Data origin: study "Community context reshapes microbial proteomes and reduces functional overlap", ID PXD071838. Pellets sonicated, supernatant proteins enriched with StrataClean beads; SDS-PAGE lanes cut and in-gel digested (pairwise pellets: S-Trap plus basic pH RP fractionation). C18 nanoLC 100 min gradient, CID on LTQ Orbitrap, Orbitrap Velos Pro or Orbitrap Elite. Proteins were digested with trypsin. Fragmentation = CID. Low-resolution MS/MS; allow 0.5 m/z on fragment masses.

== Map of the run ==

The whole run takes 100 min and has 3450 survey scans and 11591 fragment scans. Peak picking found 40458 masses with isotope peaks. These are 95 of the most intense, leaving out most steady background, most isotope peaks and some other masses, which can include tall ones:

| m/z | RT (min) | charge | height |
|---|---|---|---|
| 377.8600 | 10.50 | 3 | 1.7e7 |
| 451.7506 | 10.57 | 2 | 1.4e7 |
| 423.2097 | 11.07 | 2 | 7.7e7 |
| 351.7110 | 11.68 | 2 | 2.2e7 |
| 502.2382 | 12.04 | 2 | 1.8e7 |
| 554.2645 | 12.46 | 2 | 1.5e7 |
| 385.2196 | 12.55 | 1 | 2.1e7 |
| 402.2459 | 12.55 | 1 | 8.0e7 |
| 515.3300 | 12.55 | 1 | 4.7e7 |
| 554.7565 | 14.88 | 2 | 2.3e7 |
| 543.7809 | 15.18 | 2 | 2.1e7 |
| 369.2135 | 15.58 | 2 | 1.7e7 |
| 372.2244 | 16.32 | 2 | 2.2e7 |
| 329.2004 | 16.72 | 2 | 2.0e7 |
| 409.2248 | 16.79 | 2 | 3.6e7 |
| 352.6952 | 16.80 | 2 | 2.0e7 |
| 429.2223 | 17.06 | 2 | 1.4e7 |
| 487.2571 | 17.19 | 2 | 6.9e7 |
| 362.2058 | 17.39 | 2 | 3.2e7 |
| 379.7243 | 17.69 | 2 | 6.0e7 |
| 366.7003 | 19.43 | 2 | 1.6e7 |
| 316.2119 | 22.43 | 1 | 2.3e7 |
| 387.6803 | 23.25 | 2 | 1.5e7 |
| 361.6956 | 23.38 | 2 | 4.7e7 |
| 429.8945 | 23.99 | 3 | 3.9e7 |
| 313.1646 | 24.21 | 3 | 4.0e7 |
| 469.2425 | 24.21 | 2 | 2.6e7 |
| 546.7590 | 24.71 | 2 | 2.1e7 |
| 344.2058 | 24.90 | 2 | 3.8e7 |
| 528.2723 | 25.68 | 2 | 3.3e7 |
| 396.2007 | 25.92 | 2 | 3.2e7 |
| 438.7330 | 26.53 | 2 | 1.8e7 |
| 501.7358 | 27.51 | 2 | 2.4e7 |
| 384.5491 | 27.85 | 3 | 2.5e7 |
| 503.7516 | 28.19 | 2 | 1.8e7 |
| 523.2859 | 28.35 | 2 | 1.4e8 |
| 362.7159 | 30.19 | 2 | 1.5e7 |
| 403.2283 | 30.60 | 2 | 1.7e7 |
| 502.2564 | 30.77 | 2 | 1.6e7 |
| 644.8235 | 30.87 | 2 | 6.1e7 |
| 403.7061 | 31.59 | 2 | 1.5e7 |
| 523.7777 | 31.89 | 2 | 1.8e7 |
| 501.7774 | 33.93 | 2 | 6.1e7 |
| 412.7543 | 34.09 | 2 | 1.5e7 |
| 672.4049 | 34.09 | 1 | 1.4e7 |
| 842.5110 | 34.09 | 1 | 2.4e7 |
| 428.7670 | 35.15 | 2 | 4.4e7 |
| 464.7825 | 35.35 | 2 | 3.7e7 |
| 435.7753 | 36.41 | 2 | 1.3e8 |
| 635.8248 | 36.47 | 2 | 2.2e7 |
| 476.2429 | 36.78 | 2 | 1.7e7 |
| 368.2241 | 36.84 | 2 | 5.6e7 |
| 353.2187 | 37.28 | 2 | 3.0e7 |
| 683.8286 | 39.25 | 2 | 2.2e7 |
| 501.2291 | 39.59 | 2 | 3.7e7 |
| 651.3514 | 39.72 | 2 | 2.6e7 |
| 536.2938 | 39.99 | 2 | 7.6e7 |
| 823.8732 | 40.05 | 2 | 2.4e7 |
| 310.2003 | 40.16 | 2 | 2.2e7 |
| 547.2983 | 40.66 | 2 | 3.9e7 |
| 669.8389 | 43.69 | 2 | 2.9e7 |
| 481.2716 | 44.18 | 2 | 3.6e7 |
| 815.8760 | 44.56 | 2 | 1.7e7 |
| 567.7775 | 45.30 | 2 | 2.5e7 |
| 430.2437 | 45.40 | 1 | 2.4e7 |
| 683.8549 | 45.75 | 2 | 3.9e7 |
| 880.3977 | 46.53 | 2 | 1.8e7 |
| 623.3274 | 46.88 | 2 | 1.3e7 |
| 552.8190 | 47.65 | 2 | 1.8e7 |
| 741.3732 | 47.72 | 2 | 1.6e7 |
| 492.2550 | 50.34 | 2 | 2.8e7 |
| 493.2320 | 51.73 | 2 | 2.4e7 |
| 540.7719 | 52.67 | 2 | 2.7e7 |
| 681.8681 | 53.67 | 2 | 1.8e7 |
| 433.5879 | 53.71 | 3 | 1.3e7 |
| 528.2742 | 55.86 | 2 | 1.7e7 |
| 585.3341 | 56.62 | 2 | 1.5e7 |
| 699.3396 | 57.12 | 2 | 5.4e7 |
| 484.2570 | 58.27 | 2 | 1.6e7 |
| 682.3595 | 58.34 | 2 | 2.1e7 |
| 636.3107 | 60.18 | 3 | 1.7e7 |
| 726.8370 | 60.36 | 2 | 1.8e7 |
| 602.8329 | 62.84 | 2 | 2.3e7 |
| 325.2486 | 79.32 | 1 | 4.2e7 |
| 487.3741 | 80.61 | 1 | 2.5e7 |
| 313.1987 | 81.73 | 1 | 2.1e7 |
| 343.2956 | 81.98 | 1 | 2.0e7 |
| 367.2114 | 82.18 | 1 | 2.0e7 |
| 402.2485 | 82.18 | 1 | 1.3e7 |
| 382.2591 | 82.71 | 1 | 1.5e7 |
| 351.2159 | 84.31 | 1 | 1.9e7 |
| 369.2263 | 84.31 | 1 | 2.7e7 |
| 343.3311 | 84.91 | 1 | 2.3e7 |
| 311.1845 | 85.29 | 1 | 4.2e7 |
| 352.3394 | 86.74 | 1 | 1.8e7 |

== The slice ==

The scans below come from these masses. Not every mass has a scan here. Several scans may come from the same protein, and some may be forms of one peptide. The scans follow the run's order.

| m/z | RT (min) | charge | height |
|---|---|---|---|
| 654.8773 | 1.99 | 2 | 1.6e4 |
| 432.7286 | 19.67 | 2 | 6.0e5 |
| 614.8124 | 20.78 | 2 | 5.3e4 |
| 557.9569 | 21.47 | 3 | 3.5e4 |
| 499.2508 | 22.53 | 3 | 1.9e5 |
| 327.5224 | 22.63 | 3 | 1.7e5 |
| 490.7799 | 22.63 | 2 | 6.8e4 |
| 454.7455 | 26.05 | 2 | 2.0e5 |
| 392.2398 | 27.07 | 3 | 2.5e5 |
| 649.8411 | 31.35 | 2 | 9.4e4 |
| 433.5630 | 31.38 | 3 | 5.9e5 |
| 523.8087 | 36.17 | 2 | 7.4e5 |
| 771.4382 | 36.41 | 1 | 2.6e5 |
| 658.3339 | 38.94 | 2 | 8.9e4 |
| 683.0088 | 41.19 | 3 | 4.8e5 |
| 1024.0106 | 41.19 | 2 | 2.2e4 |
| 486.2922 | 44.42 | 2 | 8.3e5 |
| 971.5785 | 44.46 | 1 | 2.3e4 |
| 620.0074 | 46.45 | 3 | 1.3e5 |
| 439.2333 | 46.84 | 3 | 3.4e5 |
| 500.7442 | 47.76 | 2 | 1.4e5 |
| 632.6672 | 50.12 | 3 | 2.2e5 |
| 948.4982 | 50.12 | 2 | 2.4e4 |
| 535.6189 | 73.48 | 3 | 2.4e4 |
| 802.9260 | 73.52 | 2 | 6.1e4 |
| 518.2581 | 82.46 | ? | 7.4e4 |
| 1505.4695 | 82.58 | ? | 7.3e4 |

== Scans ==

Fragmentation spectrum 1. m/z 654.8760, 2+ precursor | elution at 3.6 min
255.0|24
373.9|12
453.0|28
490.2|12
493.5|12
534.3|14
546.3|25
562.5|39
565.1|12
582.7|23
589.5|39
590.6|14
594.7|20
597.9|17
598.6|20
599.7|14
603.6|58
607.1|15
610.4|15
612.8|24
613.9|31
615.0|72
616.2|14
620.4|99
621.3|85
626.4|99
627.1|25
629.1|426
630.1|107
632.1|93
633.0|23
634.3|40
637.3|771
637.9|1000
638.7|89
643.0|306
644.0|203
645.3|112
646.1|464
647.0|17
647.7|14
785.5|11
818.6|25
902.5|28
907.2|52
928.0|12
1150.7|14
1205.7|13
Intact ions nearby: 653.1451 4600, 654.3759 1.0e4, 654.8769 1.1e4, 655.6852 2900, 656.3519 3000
Peaks accounted for: no ion series assigned
First choice: no peptide assigned

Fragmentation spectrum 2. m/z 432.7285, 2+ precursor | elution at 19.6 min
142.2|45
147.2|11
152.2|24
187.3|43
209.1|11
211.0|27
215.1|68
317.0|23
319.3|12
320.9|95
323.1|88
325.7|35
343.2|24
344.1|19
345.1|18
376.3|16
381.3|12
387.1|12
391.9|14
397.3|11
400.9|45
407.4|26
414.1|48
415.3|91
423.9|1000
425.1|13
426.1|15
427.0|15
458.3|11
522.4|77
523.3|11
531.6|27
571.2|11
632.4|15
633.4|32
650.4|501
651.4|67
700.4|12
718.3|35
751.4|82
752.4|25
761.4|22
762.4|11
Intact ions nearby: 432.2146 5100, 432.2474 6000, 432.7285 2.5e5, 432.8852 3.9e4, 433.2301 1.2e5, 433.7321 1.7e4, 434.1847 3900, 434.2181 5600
Peaks accounted for: 407.4 [y3]; 522.4 [y4]; 650.4 [y5]; 325.7 [y5++]; 751.4 [y6]; 215.1 [b2]; 343.2 [b3]; 718.3 [b6]; 633.4 [y5-NH3]; 187.3 [a2]; 423.9 [p-H2O++]; 523.3 [y4 M+1]; 651.4 [y5 M+1]; 752.4 [y6 M+1]
First choice: LTQDLM[+15.9949]K
Chance of being right: 99%
From: Carbamoyl phosphate synthase large chain (carB, A0A1M6BF67, Butyrivibrio fibrisolvens)

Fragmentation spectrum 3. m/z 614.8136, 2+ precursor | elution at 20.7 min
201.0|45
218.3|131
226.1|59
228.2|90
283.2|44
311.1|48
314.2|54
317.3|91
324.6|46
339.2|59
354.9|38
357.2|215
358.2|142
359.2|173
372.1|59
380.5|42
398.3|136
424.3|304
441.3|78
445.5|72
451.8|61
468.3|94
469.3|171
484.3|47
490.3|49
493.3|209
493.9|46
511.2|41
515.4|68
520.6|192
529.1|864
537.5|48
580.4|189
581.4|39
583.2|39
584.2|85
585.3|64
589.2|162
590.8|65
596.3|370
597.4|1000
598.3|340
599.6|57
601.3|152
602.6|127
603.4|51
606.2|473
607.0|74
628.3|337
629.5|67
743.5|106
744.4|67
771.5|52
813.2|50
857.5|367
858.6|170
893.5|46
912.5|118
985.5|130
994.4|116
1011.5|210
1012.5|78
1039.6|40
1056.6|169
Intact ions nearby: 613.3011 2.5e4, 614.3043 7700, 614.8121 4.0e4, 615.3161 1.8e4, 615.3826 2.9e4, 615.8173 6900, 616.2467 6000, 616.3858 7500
Peaks accounted for: 218.3 [y2]; 317.3 [y3]; 628.3 [y6]; 743.5 [y7]; 857.5 [y8]; 985.5 [y9]; 493.3 [y9++]; 1056.6 [y10]; 529.1 [y10++]; 601.3 [b6]; 813.2 [b8]; 912.5 [b9]; 1011.5 [b10]; 398.3 [y4-H2O]; 1039.6 [y10-NH3]; 226.1 [b3-H2O]; 468.3 [b5-H2O]; 469.3 [b5-NH3]; 583.2 [b6-H2O]; 584.2 [b6-NH3]; 994.4 [b10-NH3]; 606.2 [p-H2O++]; 629.5 [y6 M+1]; 858.6 [y8 M+1]; 1012.5 [b10 M+1]
First choice: TAAQNDPDVVAK
Chance of being right: 99%
From: Phosphoglucosamine mutase (glmM, A0A1M6FJV8, Butyrivibrio fibrisolvens)

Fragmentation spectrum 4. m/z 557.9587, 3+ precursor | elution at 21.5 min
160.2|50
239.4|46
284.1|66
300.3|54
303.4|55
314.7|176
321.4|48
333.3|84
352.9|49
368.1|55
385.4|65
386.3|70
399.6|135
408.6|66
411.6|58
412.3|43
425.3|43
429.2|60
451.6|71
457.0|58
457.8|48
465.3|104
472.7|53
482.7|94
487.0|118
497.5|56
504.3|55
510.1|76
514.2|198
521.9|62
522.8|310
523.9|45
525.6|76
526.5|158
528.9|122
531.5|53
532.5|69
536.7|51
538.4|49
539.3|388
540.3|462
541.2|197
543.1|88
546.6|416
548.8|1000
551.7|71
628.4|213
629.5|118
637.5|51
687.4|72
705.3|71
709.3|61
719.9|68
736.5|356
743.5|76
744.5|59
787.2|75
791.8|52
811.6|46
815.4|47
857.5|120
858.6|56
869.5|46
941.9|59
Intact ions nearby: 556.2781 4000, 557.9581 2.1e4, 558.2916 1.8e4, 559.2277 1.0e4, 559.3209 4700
Against scan 3, the neutral mass is about 443.24 Da heavier. Recurring here: that scan's y6, y7, y8 and y10++.
Peaks accounted for: 628.4 [y6]; 314.7 [y6++]; 743.5 [y7]; 857.5 [y8]; 429.2 [y8++]; 528.9 [y10++]; 736.5 [y14++]; 787.2 [y15++]; 687.4 [b7]; 815.4 [b8]; 465.3 [b9++]; 522.8 [b10++]; 858.6 [y8 M+1]
First choice: VTDKTAAQNDPDVVAK
Chance of being right: 99%
From: Phosphoglucosamine mutase (glmM, A0A1M6FJV8, Butyrivibrio fibrisolvens)

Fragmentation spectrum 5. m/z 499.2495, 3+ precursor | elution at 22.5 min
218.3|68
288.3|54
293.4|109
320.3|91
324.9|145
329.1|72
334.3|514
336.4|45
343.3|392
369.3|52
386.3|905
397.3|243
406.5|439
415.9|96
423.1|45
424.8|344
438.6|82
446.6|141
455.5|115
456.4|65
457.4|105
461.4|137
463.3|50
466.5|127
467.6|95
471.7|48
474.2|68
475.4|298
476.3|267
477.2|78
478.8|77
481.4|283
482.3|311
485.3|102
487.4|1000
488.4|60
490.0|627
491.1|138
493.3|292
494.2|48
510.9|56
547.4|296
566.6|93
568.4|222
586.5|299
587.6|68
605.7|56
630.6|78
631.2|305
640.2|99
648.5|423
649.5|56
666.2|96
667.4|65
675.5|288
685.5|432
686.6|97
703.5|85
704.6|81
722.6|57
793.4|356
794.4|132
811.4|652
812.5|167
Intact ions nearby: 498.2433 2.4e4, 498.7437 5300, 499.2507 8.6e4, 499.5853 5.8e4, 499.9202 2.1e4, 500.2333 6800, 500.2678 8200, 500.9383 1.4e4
Peaks accounted for: 218.3 [y2]; 476.3 [y4]; 547.4 [y5]; 648.5 [y6]; 324.9 [y6++]; 811.4 [y7]; 406.5 [y7++]; 485.3 [b5]; 586.5 [b6]; 685.5 [b7]; 343.3 [b7++]; 424.8 [b8++]; 475.4 [b9++]; 510.9 [b10++]; 640.2 [b12++]; 675.5 [b13++]; 568.4 [b6-H2O]; 334.3 [b7-H2O++]; 415.9 [b8-H2O++]; 466.5 [b9-H2O++]; 566.6 [b11-H2O++]; 397.3 [b4-NH3 or y7-H2O++]; 493.3 [p-H2O+++]; 477.2 [y4 M+1]; 587.6 [b6 M+1]; 649.5 [y6 M+1]; 686.6 [b7 M+1]; 812.5 [y7 M+1]
First choice: RAEGATVYTAEEAK
Chance of being right: 99%
From: Carbamoyl phosphate synthase large chain (carB, A0A1M6BF67, Butyrivibrio fibrisolvens)

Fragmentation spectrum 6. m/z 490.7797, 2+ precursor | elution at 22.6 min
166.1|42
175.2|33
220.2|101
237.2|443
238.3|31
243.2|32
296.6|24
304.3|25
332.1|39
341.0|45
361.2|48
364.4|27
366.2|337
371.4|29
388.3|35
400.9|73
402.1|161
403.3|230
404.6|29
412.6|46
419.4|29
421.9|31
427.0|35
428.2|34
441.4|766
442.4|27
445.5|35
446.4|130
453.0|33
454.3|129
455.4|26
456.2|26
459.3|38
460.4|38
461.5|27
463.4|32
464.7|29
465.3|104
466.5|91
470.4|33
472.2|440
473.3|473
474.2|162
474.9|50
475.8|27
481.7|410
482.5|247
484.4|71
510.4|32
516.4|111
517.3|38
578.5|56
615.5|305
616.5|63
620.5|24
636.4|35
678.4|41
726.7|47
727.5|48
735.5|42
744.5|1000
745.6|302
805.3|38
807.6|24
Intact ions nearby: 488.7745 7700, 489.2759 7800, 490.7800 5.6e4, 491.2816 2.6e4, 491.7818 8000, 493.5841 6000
Peaks accounted for: 175.2 [y1]; 304.3 [y2]; 403.3 [y3]; 516.4 [y4]; 615.5 [y5]; 744.5 [y6]; 441.4 [y7++]; 237.2 [b2]; 366.2 [b3]; 465.3 [b4]; 578.5 [b5]; 220.2 [b2-NH3]; 481.7 [p-H2O++]; 517.3 [y4 M+1]; 616.5 [y5 M+1]; 745.6 [y6 M+1]
First choice: VHEVLVER
Chance of being right: 99%
From: Carbamoyl phosphate synthase large chain (carB, A0A1M6BF67, Butyrivibrio fibrisolvens)

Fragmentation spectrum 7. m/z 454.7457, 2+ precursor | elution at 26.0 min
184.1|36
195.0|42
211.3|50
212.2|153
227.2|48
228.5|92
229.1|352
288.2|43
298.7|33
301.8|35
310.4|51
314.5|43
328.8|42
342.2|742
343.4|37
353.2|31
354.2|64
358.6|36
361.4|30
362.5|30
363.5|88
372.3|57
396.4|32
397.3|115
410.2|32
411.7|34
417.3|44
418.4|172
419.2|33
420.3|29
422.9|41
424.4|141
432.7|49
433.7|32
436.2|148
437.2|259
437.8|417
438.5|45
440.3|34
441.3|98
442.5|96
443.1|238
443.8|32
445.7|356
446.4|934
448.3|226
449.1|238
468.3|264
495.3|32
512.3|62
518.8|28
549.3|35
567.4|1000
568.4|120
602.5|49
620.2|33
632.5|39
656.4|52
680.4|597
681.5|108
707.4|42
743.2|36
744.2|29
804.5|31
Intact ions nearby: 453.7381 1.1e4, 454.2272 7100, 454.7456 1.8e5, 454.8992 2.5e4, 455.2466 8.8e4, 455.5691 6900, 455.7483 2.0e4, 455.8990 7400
Peaks accounted for: 397.3 [y3]; 468.3 [y4]; 567.4 [y5]; 680.4 [y6]; 229.1 [b2]; 342.2 [b3]; 441.3 [b4]; 512.3 [b5]; 549.3 [y5-H2O]; 212.2 [b2-NH3]; 424.4 [b4-NH3]; 495.3 [b5-NH3]; 445.7 [p-H2O++]; 568.4 [y5 M+1]; 681.5 [y6 M+1]
First choice: NNIVASYK
Chance of being right: 99%
From: Carbamoyl phosphate synthase large chain (carB, A0A1M6BF67, Butyrivibrio fibrisolvens)

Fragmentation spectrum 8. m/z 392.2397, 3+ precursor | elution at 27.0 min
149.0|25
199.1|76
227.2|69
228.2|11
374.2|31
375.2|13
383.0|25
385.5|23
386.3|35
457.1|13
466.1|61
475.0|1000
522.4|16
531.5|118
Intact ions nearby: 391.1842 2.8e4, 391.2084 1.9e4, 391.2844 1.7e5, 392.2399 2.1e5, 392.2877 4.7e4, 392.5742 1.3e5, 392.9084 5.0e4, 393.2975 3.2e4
Peaks accounted for: 475.0 [y9++]; 531.5 [y10++]; 227.2 [b2]; 199.1 [a2]
First choice: LLGTTAETIKK
Chance of being right: 60%
Other candidates: LIGTTAETIKK 20%; none of these 20%
Mass alone cannot separate the I and L versions.
From: Carbamoyl phosphate synthase large chain (carB, A0A1M6BF67, Butyrivibrio fibrisolvens)

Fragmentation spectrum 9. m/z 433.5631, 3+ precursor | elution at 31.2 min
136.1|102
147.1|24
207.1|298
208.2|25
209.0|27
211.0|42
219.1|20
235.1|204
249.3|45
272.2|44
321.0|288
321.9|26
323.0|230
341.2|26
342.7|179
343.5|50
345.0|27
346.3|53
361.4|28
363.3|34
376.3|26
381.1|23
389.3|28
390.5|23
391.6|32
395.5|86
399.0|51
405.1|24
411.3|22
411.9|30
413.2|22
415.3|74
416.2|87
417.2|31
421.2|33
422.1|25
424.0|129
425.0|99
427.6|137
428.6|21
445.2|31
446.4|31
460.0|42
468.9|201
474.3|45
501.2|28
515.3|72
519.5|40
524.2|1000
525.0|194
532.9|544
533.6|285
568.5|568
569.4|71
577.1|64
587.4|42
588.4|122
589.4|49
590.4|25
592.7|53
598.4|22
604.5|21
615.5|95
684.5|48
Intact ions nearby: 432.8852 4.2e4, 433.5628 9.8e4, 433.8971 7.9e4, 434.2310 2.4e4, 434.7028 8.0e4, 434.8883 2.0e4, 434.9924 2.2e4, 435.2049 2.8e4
Peaks accounted for: 147.1 [y1]; 474.3 [y4]; 587.4 [y5]; 684.5 [y6]; 342.7 [y6++]; 468.9 [y8++]; 532.9 [y9++]; 568.5 [y10++]; 235.1 [b2]; 363.3 [b3]; 207.1 [a2]; 427.6 [p-H2O+++]; 136.1 [imm. Y]
First choice: YAQDHPILVDK
Chance of being right: 99%
From: Carbamoyl phosphate synthase large chain (carB, A0A1M6BF67, Butyrivibrio fibrisolvens)

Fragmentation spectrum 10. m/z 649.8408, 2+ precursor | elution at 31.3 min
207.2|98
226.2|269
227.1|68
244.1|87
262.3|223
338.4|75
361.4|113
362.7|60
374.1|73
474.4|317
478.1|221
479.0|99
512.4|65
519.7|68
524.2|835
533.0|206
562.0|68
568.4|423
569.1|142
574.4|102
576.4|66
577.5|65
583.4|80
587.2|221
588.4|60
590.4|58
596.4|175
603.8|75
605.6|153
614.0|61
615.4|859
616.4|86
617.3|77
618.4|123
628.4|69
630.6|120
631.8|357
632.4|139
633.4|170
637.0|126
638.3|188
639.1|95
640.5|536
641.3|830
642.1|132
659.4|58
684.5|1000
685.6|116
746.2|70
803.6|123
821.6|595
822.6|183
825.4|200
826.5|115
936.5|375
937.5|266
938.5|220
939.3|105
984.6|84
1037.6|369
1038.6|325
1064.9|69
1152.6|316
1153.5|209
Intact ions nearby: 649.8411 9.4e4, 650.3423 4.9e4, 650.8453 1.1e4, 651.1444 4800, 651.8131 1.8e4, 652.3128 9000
The same neutral mass as scan 9, in a different charge state and at about the same time. Recurring here: that scan's y4, y6, y9++ and y10++.
Peaks accounted for: 262.3 [y2]; 361.4 [y3]; 474.4 [y4]; 684.5 [y6]; 821.6 [y7]; 936.5 [y8]; 533.0 [y9++]; 568.4 [y10++]; 478.1 [b4]; 615.4 [b5]; 825.4 [b7]; 1037.6 [b9]; 1152.6 [b10]; 244.1 [y2-H2O]; 803.6 [y7-H2O]; 207.2 [a2]; 587.2 [y5 or a5]; 641.3 [p-H2O++]; 616.4 [b5 M+1]; 685.6 [y6 M+1]; 822.6 [y7 M+1]; 826.5 [b7 M+1]; 937.5 [y8 M+1]; 1153.5 [b10 M+1]
First choice: YAQDHPILVDK
Chance of being right: 99%
From: Carbamoyl phosphate synthase large chain (carB, A0A1M6BF67, Butyrivibrio fibrisolvens)

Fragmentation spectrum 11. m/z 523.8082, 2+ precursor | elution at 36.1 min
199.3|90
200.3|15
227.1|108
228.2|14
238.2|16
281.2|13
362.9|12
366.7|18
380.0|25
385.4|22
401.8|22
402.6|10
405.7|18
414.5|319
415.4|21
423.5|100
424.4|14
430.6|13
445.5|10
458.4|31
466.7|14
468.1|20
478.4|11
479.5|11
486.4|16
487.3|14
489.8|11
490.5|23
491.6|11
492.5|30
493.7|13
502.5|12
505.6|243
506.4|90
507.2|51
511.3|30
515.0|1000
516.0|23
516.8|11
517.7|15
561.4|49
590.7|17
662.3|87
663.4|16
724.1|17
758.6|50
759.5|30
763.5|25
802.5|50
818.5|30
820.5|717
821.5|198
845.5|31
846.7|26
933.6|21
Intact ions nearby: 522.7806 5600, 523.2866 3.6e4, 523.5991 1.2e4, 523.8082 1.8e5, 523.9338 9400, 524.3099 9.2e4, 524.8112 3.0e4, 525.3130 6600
Peaks accounted for: 490.5 [y4]; 561.4 [y5]; 662.3 [y6]; 763.5 [y7]; 820.5 [y8]; 933.6 [y9]; 227.1 [b2]; 385.4 [b4]; 802.5 [y8-H2O]; 401.8 [y8-H2O++]; 199.3 [a2]; 515.0 [p-H2O++]; 663.4 [y6 M+1]; 821.5 [y8 M+1]
First choice: LLGTTAETIK
Chance of being right: 85%
Other candidates: LIGTTAETIK 15%
Mass alone cannot separate the I and L versions.
From: Carbamoyl phosphate synthase large chain (carB, A0A1M6BF67, Butyrivibrio fibrisolvens)

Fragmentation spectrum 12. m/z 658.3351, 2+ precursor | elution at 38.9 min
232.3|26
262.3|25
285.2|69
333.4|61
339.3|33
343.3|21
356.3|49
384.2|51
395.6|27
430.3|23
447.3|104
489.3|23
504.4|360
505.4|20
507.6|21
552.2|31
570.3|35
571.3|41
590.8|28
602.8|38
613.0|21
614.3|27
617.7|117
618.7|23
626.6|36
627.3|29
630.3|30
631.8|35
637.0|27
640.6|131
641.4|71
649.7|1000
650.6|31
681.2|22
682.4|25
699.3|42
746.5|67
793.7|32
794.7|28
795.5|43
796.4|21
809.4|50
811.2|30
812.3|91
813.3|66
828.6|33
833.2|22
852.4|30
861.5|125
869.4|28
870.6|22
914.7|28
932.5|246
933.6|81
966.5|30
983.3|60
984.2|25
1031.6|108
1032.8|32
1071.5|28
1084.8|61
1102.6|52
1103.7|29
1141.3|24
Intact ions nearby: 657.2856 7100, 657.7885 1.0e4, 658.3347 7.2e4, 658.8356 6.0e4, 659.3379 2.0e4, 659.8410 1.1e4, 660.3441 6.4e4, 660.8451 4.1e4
Peaks accounted for: 232.3 [y2]; 333.4 [y3]; 447.3 [y4]; 504.4 [y5]; 617.7 [y6]; 746.5 [y7]; 861.5 [y8]; 932.5 [y9]; 1031.6 [y10]; 1102.6 [y11]; 285.2 [b3]; 384.2 [b4]; 570.3 [b6]; 699.3 [b7]; 812.3 [b8]; 869.4 [b9]; 430.3 [y4-NH3]; 682.4 [b7-NH3]; 795.5 [b8-NH3]; 966.5 [b10-NH3]; 356.3 [a4]; 649.7 [p-H2O++]; 505.4 [y5 M+1]; 618.7 [y6 M+1]; 796.4 [b8-NH3 M+1]; 933.6 [y9 M+1]; 1032.8 [y10 M+1]; 1103.7 [y11 M+1]
First choice: VNAVADELGNTGR
Chance of being right: 99%
From: Phosphoglucosamine mutase (glmM, A0A1M6FJV8, Butyrivibrio fibrisolvens)

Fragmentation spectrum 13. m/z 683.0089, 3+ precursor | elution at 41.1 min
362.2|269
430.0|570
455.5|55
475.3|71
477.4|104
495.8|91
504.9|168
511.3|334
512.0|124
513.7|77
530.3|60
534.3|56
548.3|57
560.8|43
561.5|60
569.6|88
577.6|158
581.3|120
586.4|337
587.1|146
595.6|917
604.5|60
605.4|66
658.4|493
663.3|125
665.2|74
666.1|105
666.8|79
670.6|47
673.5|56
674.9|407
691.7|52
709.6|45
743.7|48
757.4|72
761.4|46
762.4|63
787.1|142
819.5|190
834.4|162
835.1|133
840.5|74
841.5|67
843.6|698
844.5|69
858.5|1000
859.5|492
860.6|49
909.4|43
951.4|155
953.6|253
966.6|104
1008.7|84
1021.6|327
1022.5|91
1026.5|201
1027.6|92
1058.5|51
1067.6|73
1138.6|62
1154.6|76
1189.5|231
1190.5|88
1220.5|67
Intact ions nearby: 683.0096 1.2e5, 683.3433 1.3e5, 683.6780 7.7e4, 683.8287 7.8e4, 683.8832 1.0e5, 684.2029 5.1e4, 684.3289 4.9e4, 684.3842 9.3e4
Peaks accounted for: 362.2 [y3]; 475.3 [y4]; 761.4 [y7]; 858.5 [y8]; 430.0 [y8++]; 1021.6 [y9]; 511.3 [y9++]; 560.8 [y10++]; 604.5 [y11++]; 1026.5 [b11]; 513.7 [b11++]; 1189.5 [b12]; 595.6 [b12++]; 787.1 [b16++]; 843.6 [b17++]; 951.4 [b19++]; 909.4 [b10-H2O]; 504.9 [b11-H2O++]; 586.4 [b12-H2O++]; 834.4 [b17-H2O++ or y16++]; 859.5 [y8 M+1]; 1022.5 [y9 M+1]; 1027.6 [b11 M+1]; 1190.5 [b12 M+1]
First choice: SGVHSGDSISVYPAQSLSQK
Chance of being right: 99%
From: Carbamoyl phosphate synthase large chain (carB, A0A1M6BF67, Butyrivibrio fibrisolvens)

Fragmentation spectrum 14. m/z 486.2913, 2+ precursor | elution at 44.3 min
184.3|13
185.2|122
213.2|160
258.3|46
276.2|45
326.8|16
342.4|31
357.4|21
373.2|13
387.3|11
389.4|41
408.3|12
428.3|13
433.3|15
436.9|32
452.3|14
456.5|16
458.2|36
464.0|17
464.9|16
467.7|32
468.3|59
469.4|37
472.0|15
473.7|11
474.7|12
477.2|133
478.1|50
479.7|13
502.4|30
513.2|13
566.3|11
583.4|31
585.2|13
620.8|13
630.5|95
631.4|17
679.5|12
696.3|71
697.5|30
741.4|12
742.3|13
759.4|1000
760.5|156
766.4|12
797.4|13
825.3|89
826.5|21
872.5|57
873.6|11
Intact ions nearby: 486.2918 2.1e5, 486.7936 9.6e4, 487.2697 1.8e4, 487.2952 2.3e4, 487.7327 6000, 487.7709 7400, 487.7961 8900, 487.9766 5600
Peaks accounted for: 276.2 [y2]; 389.4 [y3]; 502.4 [y4]; 630.5 [y5]; 759.4 [y6]; 872.5 [y7]; 436.9 [y7++]; 213.2 [b2]; 342.4 [b3]; 583.4 [b5]; 825.3 [b7]; 258.3 [y2-H2O]; 185.2 [a2]; 477.2 [p-H2O++]; 631.4 [y5 M+1]; 760.5 [y6 M+1]; 826.5 [b7 M+1]; 873.6 [y7 M+1]
First choice: VLEQIIEK
Chance of being right: 99%
From: Carbamoyl phosphate synthase large chain (carB, A0A1M6BF67, Butyrivibrio fibrisolvens)

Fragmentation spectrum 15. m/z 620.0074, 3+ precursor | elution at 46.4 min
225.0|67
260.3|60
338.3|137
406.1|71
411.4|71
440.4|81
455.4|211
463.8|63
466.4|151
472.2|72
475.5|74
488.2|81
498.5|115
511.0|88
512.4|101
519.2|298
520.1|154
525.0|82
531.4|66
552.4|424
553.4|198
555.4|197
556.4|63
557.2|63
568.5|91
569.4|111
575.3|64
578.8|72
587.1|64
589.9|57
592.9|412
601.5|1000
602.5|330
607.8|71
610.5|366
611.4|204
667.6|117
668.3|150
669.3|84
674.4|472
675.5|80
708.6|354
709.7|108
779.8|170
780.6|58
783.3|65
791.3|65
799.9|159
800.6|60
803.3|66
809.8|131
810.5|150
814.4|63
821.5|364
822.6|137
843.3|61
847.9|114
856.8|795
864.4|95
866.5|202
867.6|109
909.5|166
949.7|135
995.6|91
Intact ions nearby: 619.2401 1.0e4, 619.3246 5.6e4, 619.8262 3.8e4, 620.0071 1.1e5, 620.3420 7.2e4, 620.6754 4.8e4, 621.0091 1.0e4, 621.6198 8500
Peaks accounted for: 260.3 [y2]; 674.4 [y7]; 821.5 [y8]; 411.4 [y8++]; 949.7 [y9]; 475.5 [y9++]; 525.0 [y10++]; 810.5 [b8]; 909.5 [b9]; 455.4 [b9++]; 519.2 [b10++]; 592.9 [b11++]; 799.9 [b16++]; 856.8 [b17++]; 466.4 [y9-H2O++]; 555.4 [a5]; 675.5 [y7 M+1]; 822.6 [y8 M+1]
First choice: LEKPDGAVVQFGGQTAIK
Chance of being right: 90%
From: Carbamoyl phosphate synthase large chain (carB, A0A1M6BF67, Butyrivibrio fibrisolvens)

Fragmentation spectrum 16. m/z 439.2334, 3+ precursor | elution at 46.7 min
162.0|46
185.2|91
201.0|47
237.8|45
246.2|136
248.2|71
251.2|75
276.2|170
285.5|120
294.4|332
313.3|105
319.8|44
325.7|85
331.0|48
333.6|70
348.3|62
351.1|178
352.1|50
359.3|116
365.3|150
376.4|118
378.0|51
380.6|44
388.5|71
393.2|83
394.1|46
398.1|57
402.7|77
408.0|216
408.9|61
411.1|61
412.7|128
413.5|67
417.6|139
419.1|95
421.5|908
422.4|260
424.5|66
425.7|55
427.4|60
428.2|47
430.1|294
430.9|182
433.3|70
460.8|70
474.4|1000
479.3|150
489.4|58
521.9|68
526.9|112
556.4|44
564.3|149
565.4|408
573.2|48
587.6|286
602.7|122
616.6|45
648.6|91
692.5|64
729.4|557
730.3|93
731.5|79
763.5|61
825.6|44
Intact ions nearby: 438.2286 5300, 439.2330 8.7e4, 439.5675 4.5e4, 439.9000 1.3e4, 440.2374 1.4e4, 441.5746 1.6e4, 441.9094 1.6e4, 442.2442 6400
Peaks accounted for: 246.2 [y2]; 359.3 [y3]; 474.4 [y4]; 294.4 [y5++]; 351.1 [y6++]; 565.4 [y10++]; 729.4 [b7]; 365.3 [b7++]; 421.5 [b8++]; 479.3 [b9++]; 526.9 [b10-H2O++]; 730.3 [b7 M+1]
First choice: DADKGEIIDIAR
Chance of being right: 99%
From: Carbamoyl phosphate synthase large chain (carB, A0A1M6BF67, Butyrivibrio fibrisolvens)

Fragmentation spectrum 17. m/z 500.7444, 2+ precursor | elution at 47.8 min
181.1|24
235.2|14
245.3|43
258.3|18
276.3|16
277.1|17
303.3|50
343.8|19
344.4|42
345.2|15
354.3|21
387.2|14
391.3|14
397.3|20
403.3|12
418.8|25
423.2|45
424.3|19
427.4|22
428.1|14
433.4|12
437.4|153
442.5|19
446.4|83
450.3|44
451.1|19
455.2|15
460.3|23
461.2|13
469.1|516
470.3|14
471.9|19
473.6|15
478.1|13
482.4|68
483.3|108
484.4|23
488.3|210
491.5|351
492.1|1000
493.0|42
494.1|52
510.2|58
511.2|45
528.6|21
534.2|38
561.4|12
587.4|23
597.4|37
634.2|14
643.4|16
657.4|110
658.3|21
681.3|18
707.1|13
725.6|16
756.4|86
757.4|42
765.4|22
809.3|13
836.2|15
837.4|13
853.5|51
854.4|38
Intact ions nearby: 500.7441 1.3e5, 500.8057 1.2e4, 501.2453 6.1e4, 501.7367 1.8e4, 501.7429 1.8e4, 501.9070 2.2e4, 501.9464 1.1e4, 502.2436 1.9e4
Peaks accounted for: 423.2 [y3]; 510.2 [y4]; 657.4 [y5]; 756.4 [y6]; 853.5 [y7]; 427.4 [y7++]; 245.3 [b2]; 854.4 [b7]; 492.1 [p-H2O++]; 658.3 [y5 M+1]; 757.4 [y6 M+1]
First choice: M[+15.9949]PVFSFEK
Chance of being right: 99%
From: Carbamoyl phosphate synthase large chain (carB, A0A1M6BF67, Butyrivibrio fibrisolvens)

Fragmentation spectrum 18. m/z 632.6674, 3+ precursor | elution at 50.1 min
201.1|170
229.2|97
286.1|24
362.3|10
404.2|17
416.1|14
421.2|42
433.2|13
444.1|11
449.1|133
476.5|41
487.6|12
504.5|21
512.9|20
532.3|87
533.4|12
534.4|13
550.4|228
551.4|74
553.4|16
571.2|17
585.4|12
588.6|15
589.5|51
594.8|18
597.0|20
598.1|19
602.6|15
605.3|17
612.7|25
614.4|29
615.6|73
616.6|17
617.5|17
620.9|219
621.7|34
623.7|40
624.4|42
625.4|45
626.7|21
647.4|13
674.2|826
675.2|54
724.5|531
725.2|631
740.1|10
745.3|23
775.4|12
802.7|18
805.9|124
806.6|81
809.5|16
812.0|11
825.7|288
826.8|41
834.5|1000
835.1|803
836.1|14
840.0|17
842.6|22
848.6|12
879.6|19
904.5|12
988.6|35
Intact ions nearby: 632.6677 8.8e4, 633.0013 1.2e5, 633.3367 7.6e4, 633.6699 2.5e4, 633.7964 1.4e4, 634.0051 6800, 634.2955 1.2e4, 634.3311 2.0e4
Peaks accounted for: 476.5 [y9++]; 597.0 [y11++]; 625.4 [y12++]; 674.2 [y13++]; 724.5 [y14++]; 805.9 [y15++]; 834.5 [y16++]; 229.2 [b2]; 286.1 [b3]; 449.1 [b4]; 512.9 [b10-H2O++]; 201.1 [a2]; 421.2 [a4]; 550.4 [b5 or y5-NH3]; 825.7 [y16-H2O++ or y16-NH3++]
First choice: DLGYTPGLQPEASHVAIK
Chance of being right: 90%
From: Carbamoyl phosphate synthase large chain (carB, A0A1M6BF67, Butyrivibrio fibrisolvens)

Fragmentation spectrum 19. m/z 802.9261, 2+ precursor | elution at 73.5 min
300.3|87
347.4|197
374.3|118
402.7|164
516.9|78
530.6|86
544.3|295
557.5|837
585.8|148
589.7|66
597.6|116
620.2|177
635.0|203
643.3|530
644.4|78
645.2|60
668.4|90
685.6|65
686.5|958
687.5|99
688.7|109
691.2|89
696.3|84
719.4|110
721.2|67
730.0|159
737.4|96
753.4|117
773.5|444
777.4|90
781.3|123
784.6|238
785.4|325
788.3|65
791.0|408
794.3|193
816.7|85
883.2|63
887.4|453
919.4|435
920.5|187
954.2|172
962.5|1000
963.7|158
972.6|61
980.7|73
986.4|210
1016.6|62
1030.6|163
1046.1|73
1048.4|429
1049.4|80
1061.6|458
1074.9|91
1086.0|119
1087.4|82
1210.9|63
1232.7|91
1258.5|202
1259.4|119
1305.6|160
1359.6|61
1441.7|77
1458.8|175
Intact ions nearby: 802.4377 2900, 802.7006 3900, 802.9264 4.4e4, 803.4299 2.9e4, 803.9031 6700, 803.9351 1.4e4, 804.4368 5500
Peaks accounted for: 347.4 [y3]; 557.5 [y5]; 686.5 [y6]; 962.5 [y8]; 1061.6 [y9]; 1305.6 [y11]; 300.3 [b3]; 544.3 [b5]; 643.3 [b6]; 919.4 [b8]; 1048.4 [b9]; 1258.5 [b11]; 1458.8 [b13]; 668.4 [y6-H2O]; 788.3 [b7-H2O]; 1030.6 [b9-H2O]; 1441.7 [b13-NH3]; 794.3 [p-H2O++]; 644.4 [b6 M+1]; 687.5 [y6 M+1]; 920.5 [b8 M+1]; 1049.4 [b9 M+1]; 1259.4 [b11 M+1]
First choice: DIADEVYIEPLTVK
Chance of being right: 99%
From: Carbamoyl phosphate synthase large chain (carB, A0A1M6BF67, Butyrivibrio fibrisolvens)

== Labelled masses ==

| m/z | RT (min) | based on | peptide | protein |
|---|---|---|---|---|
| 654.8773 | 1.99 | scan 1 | not assigned | - |
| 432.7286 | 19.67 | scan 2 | LTQDLM[+15.9949]K | carB |
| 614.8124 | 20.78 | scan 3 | TAAQNDPDVVAK | glmM |
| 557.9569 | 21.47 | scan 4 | VTDKTAAQNDPDVVAK | glmM |
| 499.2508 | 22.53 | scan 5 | RAEGATVYTAEEAK | carB |
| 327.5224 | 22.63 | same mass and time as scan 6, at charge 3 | VHEVLVER | carB |
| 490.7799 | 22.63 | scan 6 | VHEVLVER | carB |
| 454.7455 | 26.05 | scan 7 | NNIVASYK | carB |
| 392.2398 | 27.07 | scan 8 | LLGTTAETIKK (I or L uncertain) | carB |
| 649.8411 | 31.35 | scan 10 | YAQDHPILVDK | carB |
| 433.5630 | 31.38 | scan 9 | YAQDHPILVDK | carB |
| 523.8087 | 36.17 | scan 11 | LLGTTAETIK | carB |
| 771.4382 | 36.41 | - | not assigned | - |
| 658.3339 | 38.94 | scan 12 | VNAVADELGNTGR | glmM |
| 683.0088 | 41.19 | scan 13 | SGVHSGDSISVYPAQSLSQK | carB |
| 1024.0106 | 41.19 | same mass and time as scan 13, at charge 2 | SGVHSGDSISVYPAQSLSQK | carB |
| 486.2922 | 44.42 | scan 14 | VLEQIIEK | carB |
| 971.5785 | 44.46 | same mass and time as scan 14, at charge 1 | VLEQIIEK | carB |
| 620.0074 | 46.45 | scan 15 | LEKPDGAVVQFGGQTAIK | carB |
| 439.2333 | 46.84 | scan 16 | DADKGEIIDIAR | carB |
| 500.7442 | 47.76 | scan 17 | M[+15.9949]PVFSFEK | carB |
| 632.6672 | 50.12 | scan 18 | DLGYTPGLQPEASHVAIK | carB |
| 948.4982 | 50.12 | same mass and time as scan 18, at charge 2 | DLGYTPGLQPEASHVAIK | carB |
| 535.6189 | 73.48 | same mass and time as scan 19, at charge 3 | DIADEVYIEPLTVK | carB |
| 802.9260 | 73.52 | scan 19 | DIADEVYIEPLTVK | carB |
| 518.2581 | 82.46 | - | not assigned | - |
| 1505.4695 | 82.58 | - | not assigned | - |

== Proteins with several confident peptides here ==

- Scans 2, 5, 6, 7, 8, 9, 10, 11, 13, 14, 15, 16, 17, 18 and 19: 14 peptides of Carbamoyl phosphate synthase large chain (carB, A0A1M6BF67, Butyrivibrio fibrisolvens). These scans cover residues 59-80, 115-125, 201-208, 515-522, 631-655, 688-701, 743-753, 783-802, 874-899 and 951-962 of its 1072 residues.
- Scans 3, 4 and 12: 3 peptides of Phosphoglucosamine mutase (glmM, A0A1M6FJV8, Butyrivibrio fibrisolvens). These scans cover residues 391-419 of its 462 residues.